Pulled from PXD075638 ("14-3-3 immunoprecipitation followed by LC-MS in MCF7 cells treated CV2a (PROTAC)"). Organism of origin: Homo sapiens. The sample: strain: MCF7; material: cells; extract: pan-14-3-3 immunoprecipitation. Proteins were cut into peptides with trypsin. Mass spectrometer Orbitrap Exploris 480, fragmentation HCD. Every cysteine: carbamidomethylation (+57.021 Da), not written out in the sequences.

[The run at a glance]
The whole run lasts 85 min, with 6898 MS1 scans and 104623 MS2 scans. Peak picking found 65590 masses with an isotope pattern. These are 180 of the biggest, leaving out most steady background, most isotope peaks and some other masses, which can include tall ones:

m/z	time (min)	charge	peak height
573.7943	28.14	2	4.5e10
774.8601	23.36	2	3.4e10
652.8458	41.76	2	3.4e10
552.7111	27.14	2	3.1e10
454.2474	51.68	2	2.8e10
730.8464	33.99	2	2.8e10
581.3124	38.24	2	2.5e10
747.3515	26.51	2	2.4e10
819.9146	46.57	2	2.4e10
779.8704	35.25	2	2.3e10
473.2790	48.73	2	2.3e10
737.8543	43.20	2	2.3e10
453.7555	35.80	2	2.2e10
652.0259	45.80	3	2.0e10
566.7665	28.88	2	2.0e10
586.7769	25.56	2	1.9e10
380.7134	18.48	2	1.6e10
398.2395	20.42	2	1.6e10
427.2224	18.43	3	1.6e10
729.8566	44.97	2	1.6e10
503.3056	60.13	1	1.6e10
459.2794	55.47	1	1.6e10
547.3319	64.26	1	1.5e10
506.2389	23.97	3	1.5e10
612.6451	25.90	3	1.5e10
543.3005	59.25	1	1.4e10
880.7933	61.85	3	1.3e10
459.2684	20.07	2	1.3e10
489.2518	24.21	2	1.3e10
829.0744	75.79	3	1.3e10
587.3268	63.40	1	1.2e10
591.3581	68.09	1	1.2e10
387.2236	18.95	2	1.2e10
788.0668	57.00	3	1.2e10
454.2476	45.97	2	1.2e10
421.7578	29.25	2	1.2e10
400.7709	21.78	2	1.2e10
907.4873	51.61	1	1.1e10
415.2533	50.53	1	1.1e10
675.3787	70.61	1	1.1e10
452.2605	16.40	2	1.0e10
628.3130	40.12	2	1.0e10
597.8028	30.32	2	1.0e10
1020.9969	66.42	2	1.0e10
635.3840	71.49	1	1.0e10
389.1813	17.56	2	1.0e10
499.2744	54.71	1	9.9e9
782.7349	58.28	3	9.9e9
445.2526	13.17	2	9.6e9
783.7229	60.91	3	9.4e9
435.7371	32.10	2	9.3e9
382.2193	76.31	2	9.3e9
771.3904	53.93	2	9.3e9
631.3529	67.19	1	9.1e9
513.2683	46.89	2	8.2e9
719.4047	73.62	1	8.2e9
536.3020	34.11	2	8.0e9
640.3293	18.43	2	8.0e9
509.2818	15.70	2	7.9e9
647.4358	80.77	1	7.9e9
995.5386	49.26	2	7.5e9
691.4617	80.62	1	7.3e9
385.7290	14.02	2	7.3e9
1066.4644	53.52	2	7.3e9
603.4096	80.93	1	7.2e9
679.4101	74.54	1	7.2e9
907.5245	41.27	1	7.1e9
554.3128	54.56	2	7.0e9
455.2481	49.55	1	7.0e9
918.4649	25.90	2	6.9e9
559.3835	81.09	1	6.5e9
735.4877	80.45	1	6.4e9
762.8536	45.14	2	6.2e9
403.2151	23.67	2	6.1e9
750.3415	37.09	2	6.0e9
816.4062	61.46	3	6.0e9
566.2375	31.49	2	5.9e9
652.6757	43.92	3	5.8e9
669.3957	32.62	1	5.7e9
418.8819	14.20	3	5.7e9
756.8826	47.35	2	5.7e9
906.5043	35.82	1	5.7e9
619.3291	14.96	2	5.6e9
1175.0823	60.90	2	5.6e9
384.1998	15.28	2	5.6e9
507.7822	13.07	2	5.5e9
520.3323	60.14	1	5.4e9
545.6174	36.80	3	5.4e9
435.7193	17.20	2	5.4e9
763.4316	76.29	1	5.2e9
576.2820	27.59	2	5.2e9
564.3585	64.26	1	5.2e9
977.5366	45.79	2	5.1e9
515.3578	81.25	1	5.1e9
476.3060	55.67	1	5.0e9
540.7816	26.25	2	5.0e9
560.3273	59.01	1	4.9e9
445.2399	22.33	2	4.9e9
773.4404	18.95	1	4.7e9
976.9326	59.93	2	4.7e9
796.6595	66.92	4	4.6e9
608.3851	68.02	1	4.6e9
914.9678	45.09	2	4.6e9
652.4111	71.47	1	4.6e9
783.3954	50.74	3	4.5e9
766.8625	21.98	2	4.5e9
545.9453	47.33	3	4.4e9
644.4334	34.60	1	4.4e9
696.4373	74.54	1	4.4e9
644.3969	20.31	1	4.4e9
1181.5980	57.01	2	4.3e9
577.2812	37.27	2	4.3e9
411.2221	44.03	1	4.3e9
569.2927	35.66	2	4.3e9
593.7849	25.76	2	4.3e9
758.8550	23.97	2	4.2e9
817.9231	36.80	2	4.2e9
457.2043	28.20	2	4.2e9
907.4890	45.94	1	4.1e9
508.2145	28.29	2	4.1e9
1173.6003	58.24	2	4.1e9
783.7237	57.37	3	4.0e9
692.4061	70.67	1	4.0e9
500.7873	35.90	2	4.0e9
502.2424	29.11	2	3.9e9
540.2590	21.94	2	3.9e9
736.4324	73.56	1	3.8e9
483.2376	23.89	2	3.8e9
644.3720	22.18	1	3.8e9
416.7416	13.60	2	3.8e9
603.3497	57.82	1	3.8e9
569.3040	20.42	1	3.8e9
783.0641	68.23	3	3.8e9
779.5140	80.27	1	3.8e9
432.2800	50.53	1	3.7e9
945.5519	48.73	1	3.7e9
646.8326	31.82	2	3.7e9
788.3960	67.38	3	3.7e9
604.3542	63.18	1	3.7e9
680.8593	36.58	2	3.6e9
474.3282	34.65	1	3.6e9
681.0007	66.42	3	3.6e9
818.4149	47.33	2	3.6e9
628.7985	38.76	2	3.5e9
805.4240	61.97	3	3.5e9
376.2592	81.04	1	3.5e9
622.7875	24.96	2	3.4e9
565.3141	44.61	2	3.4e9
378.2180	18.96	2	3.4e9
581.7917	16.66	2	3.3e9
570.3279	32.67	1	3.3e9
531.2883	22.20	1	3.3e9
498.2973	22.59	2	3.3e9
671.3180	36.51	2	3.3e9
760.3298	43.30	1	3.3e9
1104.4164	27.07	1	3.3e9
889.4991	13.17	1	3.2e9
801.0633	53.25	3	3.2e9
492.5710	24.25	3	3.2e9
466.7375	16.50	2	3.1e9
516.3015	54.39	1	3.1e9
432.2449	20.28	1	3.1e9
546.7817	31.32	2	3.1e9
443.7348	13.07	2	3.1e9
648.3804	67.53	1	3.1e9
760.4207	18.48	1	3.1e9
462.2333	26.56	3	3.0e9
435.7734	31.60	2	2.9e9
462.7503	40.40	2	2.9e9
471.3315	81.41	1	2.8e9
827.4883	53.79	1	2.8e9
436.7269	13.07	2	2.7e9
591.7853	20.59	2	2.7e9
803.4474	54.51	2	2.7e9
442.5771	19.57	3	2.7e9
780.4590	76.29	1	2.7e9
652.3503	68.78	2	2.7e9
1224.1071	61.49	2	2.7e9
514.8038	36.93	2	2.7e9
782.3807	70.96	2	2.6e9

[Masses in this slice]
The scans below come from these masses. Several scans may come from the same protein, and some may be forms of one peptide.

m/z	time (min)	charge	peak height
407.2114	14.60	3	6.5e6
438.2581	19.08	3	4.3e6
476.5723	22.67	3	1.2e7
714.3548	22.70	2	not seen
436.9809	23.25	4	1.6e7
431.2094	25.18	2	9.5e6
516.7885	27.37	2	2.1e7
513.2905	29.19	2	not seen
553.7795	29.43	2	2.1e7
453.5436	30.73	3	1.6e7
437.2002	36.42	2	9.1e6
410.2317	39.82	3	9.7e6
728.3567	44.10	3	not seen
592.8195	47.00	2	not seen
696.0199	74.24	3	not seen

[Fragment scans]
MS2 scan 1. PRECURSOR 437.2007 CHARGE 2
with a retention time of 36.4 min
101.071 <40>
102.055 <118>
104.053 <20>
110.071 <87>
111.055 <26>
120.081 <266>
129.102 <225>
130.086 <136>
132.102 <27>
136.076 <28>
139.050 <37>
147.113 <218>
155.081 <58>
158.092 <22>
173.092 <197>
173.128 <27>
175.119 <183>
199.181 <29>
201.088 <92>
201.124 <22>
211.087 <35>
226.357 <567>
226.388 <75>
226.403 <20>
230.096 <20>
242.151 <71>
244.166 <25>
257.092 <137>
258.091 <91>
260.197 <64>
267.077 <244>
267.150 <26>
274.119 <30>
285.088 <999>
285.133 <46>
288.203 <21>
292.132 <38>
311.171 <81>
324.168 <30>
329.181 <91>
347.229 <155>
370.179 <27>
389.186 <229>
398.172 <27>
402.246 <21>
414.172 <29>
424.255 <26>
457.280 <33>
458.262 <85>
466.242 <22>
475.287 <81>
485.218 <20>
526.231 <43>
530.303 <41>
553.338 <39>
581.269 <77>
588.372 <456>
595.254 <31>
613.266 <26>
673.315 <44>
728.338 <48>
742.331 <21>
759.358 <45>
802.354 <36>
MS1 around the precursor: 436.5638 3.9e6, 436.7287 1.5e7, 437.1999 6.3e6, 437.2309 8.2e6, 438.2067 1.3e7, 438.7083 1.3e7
Best hit: AEFHPCL (95%)
Ions assigned:
  102.055 immonium E
  110.071 immonium H
  120.081 immonium F
  132.102 y1+
  173.092 a2+
  201.088 b2+
  292.132 y2+
  389.186 y3+
  485.218 b4+
  673.315 y5+
  802.354 y6+

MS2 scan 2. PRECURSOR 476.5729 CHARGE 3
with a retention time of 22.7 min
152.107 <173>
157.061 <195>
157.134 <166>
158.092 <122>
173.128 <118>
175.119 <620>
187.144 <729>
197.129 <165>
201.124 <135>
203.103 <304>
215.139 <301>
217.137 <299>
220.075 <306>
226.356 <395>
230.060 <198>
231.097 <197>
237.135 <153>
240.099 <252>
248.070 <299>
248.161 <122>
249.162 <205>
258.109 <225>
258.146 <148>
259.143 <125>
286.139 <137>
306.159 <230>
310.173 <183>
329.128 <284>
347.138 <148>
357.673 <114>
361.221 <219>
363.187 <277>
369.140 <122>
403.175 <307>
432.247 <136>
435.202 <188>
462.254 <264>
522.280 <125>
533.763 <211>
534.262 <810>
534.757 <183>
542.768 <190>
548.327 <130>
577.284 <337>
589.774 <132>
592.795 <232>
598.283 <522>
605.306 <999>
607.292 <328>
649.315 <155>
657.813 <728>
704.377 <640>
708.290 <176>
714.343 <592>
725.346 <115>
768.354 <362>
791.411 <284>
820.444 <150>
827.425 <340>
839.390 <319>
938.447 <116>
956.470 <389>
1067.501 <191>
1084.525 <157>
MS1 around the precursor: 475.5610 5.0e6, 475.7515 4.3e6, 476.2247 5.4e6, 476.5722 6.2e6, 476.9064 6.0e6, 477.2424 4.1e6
Best hit: LTEQELHDVSEK (99%)
Ions assigned:
  187.144 a2+
  197.129 b2-H2O+
  215.139 b2+
  258.146 y2-H2O+
  357.673 y6++
  363.187 y3+
  462.254 y4+
  533.763 y9-H2O++
  542.768 y9++
  577.284 y5+
  598.283 y10-H2O++
  607.292 y10++
  657.813 y11++
  714.343 y6+
  827.425 y7+
  956.470 y8+
  1067.501 y9-NH3+
  1084.525 y9+
Looks chimeric with: CSVAVEMR, charge 2, m/z 476.22; its peaks: y1+ 175.119, b2+ 248.070, y2+ 306.159, b3+ 347.138, y3+ 435.202, y5+ 605.306, y6+ 704.377, y7+ 791.411

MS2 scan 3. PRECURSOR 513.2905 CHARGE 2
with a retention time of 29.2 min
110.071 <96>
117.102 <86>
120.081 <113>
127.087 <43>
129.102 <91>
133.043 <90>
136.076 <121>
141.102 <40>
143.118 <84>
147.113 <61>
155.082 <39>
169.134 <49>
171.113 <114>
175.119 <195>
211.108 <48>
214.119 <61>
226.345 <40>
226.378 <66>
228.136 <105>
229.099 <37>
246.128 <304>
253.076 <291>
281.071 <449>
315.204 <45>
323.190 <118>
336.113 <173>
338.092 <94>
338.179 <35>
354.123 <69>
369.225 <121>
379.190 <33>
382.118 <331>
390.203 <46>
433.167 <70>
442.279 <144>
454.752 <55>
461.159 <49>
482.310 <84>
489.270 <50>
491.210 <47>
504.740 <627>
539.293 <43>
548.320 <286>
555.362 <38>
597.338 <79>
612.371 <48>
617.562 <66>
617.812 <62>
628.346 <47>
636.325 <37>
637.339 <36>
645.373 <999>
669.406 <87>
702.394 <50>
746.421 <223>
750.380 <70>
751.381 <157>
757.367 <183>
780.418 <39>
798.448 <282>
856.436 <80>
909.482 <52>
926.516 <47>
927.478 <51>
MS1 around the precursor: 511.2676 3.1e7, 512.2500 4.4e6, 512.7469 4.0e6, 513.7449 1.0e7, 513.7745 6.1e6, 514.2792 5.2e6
Best hit: VQENIGPLR (90%)
Ions assigned:
  175.119 y1+
  211.108 b2-NH3+
  228.136 b2+
  442.279 y4+
  454.752 y8-H2O++
  555.362 y5+
  669.406 y6+
  798.448 y7+
  909.482 y8-NH3+
  926.516 y8+

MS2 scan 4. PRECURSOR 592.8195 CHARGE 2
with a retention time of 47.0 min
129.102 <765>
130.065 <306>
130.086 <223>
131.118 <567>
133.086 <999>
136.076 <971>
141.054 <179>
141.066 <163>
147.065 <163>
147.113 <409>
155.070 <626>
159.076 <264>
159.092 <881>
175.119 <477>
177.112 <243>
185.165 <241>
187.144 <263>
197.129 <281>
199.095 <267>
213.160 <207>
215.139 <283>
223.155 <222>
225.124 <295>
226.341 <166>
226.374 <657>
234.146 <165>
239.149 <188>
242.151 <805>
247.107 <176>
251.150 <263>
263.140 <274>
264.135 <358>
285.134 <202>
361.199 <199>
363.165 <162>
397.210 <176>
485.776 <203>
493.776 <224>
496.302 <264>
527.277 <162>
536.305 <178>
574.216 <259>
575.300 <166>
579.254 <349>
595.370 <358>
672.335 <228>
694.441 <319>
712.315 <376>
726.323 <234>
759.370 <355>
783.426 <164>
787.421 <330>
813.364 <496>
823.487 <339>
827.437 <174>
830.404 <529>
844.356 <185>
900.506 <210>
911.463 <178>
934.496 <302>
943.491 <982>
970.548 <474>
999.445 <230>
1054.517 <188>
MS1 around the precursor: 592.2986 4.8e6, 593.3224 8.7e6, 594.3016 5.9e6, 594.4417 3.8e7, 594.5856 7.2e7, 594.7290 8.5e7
Best hit: LQLASFQYSK (99%)
Ions assigned:
  129.102 y1-H2O+
  130.086 y1-NH3+
  136.076 immonium Y
  147.113 y1+
  225.124 b2-NH3+
  234.146 y2+
  242.151 b2+
  363.165 internal-SFQ
  397.210 y3+
  527.277 y9-H2O++
  672.335 y5+
  759.370 y6+
  830.404 y7+
  943.491 y8+
  1054.517 y9-NH3+

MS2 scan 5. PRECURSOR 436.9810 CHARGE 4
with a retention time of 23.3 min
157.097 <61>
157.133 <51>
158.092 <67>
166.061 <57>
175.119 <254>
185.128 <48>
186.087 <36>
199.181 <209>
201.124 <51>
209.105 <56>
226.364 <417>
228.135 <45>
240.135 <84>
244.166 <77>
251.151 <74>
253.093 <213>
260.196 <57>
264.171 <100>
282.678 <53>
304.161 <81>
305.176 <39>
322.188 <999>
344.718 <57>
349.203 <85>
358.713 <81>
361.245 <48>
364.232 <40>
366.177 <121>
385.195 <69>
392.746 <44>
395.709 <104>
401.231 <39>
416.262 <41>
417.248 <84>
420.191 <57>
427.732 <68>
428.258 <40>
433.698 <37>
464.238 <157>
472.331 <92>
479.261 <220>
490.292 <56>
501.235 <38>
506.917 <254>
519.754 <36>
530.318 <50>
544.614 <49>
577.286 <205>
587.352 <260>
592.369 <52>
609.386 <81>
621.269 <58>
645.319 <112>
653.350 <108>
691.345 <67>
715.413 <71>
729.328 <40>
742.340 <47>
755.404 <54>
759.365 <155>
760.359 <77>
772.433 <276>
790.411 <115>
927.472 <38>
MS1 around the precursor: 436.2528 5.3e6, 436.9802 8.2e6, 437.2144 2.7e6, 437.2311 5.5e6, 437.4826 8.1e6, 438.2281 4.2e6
Best hit: LIHDLPEHHYETLK (99%)
Ions assigned:
  199.181 a2+
  240.135 b4++
  260.196 y2+
  361.245 y3+
  364.232 b3+
  366.177 internal-IHD
  385.195 y9+++
  395.709 y6++
  464.238 y7++
  479.261 b4+
  490.292 y4+
  506.917 y12+++
  519.754 y8-H2O++
  544.614 y13+++
  577.286 y9++
  653.350 y5+
  691.345 y11++
  790.411 y6+
  927.472 y7+
Looks chimeric with: VGQGLIER, charge 2, m/z 436.25; its peaks: b2+ 157.097, y1+ 175.119, y2+ 304.161, y3+ 417.248, y5+ 587.352, y6+ 715.413, y7+ 772.433

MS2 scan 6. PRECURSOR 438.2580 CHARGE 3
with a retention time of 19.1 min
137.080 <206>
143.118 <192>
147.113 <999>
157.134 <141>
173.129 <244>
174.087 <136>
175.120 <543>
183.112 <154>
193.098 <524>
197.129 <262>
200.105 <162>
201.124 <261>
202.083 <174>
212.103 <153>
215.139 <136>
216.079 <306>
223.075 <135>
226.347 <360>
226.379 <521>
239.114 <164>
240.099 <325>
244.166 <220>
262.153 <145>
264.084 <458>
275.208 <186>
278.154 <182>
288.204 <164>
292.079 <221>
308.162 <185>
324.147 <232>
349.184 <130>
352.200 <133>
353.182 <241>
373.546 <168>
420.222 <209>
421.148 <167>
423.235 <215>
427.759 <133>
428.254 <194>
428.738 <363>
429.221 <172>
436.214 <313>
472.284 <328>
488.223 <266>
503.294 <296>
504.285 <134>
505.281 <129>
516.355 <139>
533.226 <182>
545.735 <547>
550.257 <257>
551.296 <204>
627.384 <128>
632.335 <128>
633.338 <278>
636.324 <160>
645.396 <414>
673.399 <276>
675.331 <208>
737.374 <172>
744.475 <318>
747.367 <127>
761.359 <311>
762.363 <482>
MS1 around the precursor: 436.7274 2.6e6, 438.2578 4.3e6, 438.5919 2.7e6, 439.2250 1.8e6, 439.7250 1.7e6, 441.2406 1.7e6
Best hit: QQIAQVEQLKK (99%)
Ions assigned:
  147.113 y1+
  239.114 b2-H2O+
  240.099 b2-NH3+
  275.208 y2+
  352.200 b3-H2O+
  353.182 b3-NH3+
  423.235 b4-H2O+
  427.759 y7-H2O++
  428.254 y7-NH3++
  472.284 y8++
  516.355 y4+
  551.296 b5-H2O+
  627.384 y5-H2O+
  645.396 y5+
  744.475 y6+

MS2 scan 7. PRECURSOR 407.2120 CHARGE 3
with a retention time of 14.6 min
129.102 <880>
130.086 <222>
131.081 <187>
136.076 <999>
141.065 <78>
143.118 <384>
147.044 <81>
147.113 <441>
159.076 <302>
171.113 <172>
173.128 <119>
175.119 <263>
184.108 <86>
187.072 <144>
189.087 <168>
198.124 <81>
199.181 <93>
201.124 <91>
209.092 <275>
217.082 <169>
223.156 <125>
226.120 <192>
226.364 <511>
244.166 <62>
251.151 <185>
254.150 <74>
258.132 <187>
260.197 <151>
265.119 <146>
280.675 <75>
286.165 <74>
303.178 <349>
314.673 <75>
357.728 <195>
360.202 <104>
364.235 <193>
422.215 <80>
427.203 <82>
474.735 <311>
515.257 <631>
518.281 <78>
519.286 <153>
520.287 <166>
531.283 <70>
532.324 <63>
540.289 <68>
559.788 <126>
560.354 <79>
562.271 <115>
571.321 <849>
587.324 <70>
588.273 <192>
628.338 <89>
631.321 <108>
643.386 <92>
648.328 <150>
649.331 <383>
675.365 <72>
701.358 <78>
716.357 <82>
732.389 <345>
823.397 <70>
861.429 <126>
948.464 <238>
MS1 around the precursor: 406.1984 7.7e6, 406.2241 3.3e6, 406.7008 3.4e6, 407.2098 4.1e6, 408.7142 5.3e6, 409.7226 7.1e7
Best hit: TGLSEGDGDKLK (99%)
Ions assigned:
  129.102 y1-H2O+
  130.086 y1-NH3+
  131.081 a2+
  141.065 b2-H2O+
  147.113 y1+
  159.076 b2+
  244.166 a3+
  254.150 b3-H2O+
  260.197 y2+
  280.675 y5++
  422.215 y8-H2O++
  474.735 y9++
  531.283 y10++
  559.788 y11++
  675.365 y6+
  732.389 y7+
  861.429 y8+
  948.464 y9+

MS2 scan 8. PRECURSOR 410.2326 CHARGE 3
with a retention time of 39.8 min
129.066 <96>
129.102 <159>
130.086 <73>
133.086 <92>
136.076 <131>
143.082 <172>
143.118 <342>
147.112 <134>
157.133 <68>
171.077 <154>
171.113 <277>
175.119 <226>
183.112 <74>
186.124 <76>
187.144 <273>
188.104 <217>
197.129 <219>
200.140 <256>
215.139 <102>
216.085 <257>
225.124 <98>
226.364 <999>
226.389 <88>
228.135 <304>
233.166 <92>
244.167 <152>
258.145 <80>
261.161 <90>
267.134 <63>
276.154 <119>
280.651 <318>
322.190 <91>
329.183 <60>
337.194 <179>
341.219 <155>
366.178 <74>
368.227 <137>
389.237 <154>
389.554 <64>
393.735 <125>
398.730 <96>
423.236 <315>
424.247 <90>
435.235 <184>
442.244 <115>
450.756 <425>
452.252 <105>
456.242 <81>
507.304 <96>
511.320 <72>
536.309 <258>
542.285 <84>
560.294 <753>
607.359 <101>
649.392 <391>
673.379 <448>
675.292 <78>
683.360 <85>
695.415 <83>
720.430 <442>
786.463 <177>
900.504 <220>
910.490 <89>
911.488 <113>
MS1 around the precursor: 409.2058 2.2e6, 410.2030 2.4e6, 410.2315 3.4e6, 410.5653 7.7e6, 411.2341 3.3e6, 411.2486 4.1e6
Best hit: NTINLIHTFR (99%)
Ions assigned:
  175.119 y1+
  188.104 a2+
  280.651 y4++
  322.190 y2+
  329.183 b3+
  337.194 y5++
  341.219 internal-INL
  393.735 y6++
  423.236 y3+
  442.244 y7-NH3++
  450.756 y7++
  507.304 y8++
  542.285 y4-H2O+
  560.294 y4+
  673.379 y5+
  786.463 y6+
  900.504 y7+

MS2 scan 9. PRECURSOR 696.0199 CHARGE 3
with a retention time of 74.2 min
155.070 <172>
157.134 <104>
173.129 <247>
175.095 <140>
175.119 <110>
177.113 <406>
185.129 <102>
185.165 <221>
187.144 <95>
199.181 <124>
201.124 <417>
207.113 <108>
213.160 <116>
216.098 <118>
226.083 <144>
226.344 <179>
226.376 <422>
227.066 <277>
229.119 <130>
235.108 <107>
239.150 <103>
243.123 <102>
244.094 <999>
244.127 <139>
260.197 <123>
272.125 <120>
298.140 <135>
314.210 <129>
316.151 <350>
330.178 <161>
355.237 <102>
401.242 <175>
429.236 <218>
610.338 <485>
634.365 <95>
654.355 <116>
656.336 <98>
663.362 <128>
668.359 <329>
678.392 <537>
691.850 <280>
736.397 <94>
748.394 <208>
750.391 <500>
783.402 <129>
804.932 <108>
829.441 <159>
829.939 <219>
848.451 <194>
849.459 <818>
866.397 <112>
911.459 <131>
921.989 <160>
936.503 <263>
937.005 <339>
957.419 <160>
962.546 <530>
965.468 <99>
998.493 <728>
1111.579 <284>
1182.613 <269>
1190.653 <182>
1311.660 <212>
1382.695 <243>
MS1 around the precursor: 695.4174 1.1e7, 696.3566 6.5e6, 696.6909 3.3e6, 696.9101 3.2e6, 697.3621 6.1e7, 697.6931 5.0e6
Best hit: DQFSLLAEAISQEHQELK (99%)
Ions assigned:
  216.098 a2+
  226.083 b2-H2O+
  227.066 b2-NH3+
  244.094 b2+
  260.197 y2+
  272.125 internal-AEA
  314.210 internal-SLL
  654.355 y5+
  656.336 y11++
  691.850 y12++
  748.394 y13++
  783.402 y6+
  804.932 y14++
  848.451 y15++
  911.459 y7+
  921.989 y16++
  998.493 y8+
  1111.579 y9+
  1182.613 y10+
  1311.660 y11+
  1382.695 y12+

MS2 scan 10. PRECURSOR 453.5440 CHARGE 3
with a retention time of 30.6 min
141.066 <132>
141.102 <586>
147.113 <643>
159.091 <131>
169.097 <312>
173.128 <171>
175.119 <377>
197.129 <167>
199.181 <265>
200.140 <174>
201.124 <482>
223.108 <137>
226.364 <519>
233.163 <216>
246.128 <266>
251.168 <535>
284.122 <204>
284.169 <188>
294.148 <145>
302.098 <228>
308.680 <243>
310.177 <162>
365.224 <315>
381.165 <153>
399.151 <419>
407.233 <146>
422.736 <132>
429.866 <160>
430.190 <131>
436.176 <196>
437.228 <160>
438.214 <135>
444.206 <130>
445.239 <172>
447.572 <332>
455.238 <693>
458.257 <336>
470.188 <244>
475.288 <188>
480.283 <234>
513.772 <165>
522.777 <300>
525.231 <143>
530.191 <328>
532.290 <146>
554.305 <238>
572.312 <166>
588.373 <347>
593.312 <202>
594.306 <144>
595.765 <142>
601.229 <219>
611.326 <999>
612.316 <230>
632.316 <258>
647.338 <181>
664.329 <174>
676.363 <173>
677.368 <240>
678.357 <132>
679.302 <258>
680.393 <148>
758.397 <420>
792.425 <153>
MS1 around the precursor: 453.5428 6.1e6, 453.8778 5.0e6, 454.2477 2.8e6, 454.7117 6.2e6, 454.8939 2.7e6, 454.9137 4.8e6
Best hit: APADDMFGVGNHK (99%)
Ions assigned:
  141.102 a2+
  147.113 y1+
  169.097 b2+
  284.122 internal-PAD
  284.169 y2+
  302.098 internal-ADD
  399.151 internal-PADD
  429.866 y12+++
  437.228 y4-H2O+
  438.214 y4-NH3+
  455.238 y4+
  470.188 b5+
  530.191 internal-PADDM
  554.305 y5+
  594.306 y6-NH3+
  595.765 y11++
  601.229 b6+
  611.326 y6+
  758.397 y7+

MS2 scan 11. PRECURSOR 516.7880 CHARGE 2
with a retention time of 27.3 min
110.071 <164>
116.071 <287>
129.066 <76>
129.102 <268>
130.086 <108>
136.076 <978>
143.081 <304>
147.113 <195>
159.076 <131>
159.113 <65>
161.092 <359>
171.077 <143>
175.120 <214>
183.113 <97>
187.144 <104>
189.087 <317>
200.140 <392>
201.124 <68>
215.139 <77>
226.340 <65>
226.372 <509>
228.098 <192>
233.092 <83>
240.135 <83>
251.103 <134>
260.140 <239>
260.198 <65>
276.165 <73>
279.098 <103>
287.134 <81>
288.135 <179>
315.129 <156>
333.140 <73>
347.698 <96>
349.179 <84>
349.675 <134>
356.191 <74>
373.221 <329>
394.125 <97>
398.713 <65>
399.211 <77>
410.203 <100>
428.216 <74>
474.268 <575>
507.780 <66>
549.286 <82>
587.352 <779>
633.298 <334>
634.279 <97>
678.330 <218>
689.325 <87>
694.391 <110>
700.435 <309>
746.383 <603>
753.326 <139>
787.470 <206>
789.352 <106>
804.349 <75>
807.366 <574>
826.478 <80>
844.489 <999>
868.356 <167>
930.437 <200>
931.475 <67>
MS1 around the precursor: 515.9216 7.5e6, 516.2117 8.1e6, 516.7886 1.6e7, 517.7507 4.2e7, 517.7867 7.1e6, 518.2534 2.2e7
Best hit: STGSLLTPTR (99%)
Ions assigned:
  161.092 a2+
  171.077 b2-H2O+
  175.120 y1+
  189.087 b2+
  228.098 b3-H2O+
  276.165 y2+
  315.129 b4-H2O+
  333.140 b4+
  356.191 y3-NH3+
  373.221 y3+
  428.216 b5-H2O+
  474.268 y4+
  507.780 prec-H2O++
  587.352 y5+
  700.435 y6+
  787.470 y7+
  826.478 y8-H2O+
  844.489 y8+

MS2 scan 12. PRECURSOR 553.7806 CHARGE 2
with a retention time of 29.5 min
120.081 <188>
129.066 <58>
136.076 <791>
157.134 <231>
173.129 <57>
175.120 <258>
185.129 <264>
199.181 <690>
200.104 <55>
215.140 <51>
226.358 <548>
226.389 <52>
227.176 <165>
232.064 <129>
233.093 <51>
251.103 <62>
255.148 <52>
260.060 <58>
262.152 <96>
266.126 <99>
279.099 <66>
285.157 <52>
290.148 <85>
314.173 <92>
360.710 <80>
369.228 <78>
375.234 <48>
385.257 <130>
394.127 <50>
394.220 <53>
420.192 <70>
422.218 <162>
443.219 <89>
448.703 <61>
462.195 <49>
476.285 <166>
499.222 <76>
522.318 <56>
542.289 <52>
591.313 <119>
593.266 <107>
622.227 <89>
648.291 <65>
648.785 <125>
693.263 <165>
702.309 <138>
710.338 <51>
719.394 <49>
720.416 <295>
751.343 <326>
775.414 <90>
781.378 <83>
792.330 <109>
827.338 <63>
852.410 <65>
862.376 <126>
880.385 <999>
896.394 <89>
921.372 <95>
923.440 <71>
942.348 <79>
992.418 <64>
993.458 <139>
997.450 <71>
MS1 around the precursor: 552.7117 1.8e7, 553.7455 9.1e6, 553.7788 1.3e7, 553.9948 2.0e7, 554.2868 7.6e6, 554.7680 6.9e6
Best hit: LIECDTLSR (99%)
Ions assigned:
  175.120 y1+
  199.181 a2+
  227.176 b2+
  262.152 y2+
  375.234 y3+
  476.285 y4+
  591.313 y5+
  751.343 y6+
  862.376 y7-H2O+
  880.385 y7+

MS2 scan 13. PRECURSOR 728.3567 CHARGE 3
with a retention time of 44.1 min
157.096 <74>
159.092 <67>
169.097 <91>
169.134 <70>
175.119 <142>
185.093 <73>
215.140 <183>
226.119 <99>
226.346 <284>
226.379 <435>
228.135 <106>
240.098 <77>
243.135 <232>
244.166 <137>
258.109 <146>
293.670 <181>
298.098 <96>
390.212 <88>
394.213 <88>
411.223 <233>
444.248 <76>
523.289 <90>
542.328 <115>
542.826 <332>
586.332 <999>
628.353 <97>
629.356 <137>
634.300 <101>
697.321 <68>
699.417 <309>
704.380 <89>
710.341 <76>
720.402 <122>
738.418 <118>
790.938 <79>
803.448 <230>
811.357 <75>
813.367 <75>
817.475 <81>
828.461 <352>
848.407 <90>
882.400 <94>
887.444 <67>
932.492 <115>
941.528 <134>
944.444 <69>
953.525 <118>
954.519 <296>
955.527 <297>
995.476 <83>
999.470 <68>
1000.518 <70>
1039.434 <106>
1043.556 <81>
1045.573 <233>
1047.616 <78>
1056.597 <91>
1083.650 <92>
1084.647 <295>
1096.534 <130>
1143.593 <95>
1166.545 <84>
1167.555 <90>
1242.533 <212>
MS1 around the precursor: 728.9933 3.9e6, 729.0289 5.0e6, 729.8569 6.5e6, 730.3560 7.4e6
Best hit: PAPQSSENAGTSDLELPVSQR (99%)
Ions assigned:
  169.097 b2+
  175.119 y1+
  293.670 y5++
  390.212 y3+
  394.213 b4+
  586.332 y5+
  697.321 b7+
  699.417 y6+
  811.357 b8+
  828.461 y7+
  882.400 b9+
  941.528 y8+
  999.470 y19-NH3++
  1143.593 y10+
  1242.533 b13+

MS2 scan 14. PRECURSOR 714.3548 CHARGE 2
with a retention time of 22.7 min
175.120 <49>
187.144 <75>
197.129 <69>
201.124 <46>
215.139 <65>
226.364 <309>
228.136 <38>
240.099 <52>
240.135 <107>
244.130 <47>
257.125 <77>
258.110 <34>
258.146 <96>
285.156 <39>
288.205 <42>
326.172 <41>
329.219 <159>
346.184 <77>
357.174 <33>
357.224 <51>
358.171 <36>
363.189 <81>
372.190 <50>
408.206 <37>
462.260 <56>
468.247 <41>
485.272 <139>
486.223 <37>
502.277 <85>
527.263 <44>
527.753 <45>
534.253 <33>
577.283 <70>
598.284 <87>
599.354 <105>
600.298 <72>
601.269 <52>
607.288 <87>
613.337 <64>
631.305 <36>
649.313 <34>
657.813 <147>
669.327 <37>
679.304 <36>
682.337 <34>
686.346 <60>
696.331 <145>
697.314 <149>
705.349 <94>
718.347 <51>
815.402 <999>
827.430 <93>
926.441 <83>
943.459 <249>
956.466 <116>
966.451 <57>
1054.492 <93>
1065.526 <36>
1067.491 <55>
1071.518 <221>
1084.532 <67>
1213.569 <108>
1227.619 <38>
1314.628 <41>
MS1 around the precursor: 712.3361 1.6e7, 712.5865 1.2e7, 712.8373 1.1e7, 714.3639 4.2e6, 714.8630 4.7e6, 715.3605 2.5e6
The same neutral mass as scan 2, at another charge and at about the same time. The peaks in common include that scan's y3+, y4+, y5+, y7+, y8+, y9+, y10++ and y11++.
Best hit: LTEQELHDVSEK (99%)
Ions assigned:
  187.144 a2+
  197.129 b2-H2O+
  215.139 b2+
  258.146 y2-H2O+
  326.172 b3-H2O+
  363.189 y3+
  462.260 y4+
  534.253 y9-NH3++
  577.283 y5+
  598.284 y10-H2O++
  607.288 y10++
  657.813 y11++
  696.331 y6-H2O+
  697.314 y6-NH3+
  705.349 prec-H2O++
  827.430 y7+
  956.466 y8+
  966.451 b8+
  1065.526 b9+
  1067.491 y9-NH3+
  1084.532 y9+
  1213.569 y10+
  1314.628 y11+

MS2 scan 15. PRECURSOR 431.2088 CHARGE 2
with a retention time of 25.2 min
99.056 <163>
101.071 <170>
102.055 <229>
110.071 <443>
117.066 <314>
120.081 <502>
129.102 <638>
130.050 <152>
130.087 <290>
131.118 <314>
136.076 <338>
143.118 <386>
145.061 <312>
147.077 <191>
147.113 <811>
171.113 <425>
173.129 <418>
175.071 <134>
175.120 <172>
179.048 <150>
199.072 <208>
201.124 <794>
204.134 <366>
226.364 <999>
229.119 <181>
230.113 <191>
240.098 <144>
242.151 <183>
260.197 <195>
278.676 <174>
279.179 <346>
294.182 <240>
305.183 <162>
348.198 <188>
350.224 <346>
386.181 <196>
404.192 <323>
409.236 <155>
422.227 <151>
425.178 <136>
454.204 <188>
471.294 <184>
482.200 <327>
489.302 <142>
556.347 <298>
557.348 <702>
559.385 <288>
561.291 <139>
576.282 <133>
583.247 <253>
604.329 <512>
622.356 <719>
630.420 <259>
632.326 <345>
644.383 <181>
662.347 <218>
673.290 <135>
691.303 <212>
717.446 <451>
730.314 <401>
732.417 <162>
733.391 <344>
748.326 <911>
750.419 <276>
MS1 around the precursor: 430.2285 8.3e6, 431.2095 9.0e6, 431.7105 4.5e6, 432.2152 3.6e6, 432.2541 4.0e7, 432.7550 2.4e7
Best hit: unknown

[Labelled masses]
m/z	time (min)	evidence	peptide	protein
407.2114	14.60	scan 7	TGLSEGDGDKLK	ARHGAP21
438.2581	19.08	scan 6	QQIAQVEQLKK	CEP95
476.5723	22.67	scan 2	LTEQELHDVSEK	CEP95
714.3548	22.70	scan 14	LTEQELHDVSEK	CEP95
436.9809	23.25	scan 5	LIHDLPEHHYETLK	ARHGAP21
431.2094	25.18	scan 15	no label	-
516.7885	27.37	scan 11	STGSLLTPTR	ARHGAP21
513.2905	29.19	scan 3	VQENIGPLR	CEP95
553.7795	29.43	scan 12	LIECDTLSR	ARHGAP21
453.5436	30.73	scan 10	APADDMFGVGNHK	ARHGAP21
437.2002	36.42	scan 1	AEFHPCL	ARHGAP21
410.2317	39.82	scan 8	NTINLIHTFR	ARPC2
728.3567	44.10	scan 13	PAPQSSENAGTSDLELPVSQR	ARHGAP21
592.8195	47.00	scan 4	LQLASFQYSK	CEP95
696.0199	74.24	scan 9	DQFSLLAEAISQEHQELK	CEP95

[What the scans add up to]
- Scans 1, 5, 7, 10, 11, 12 and 13: 7 peptides of Rho GTPase-activating protein 21 (ARHGAP21, Q5T5U3). These scans cover residues 7-18, 692-712, 1262-1275, 1697-1705, 1742-1751, 1775-1787 and 1952-1958 of its 1958 residues.
- Scans 2, 3, 4, 6, 9 and 14: 5 peptides of Centrosomal protein of 95 kDa (CEP95, Q96GE4). These scans cover residues 363-374, 497-505, 589-599, 738-755 and 808-817 of its 821 residues.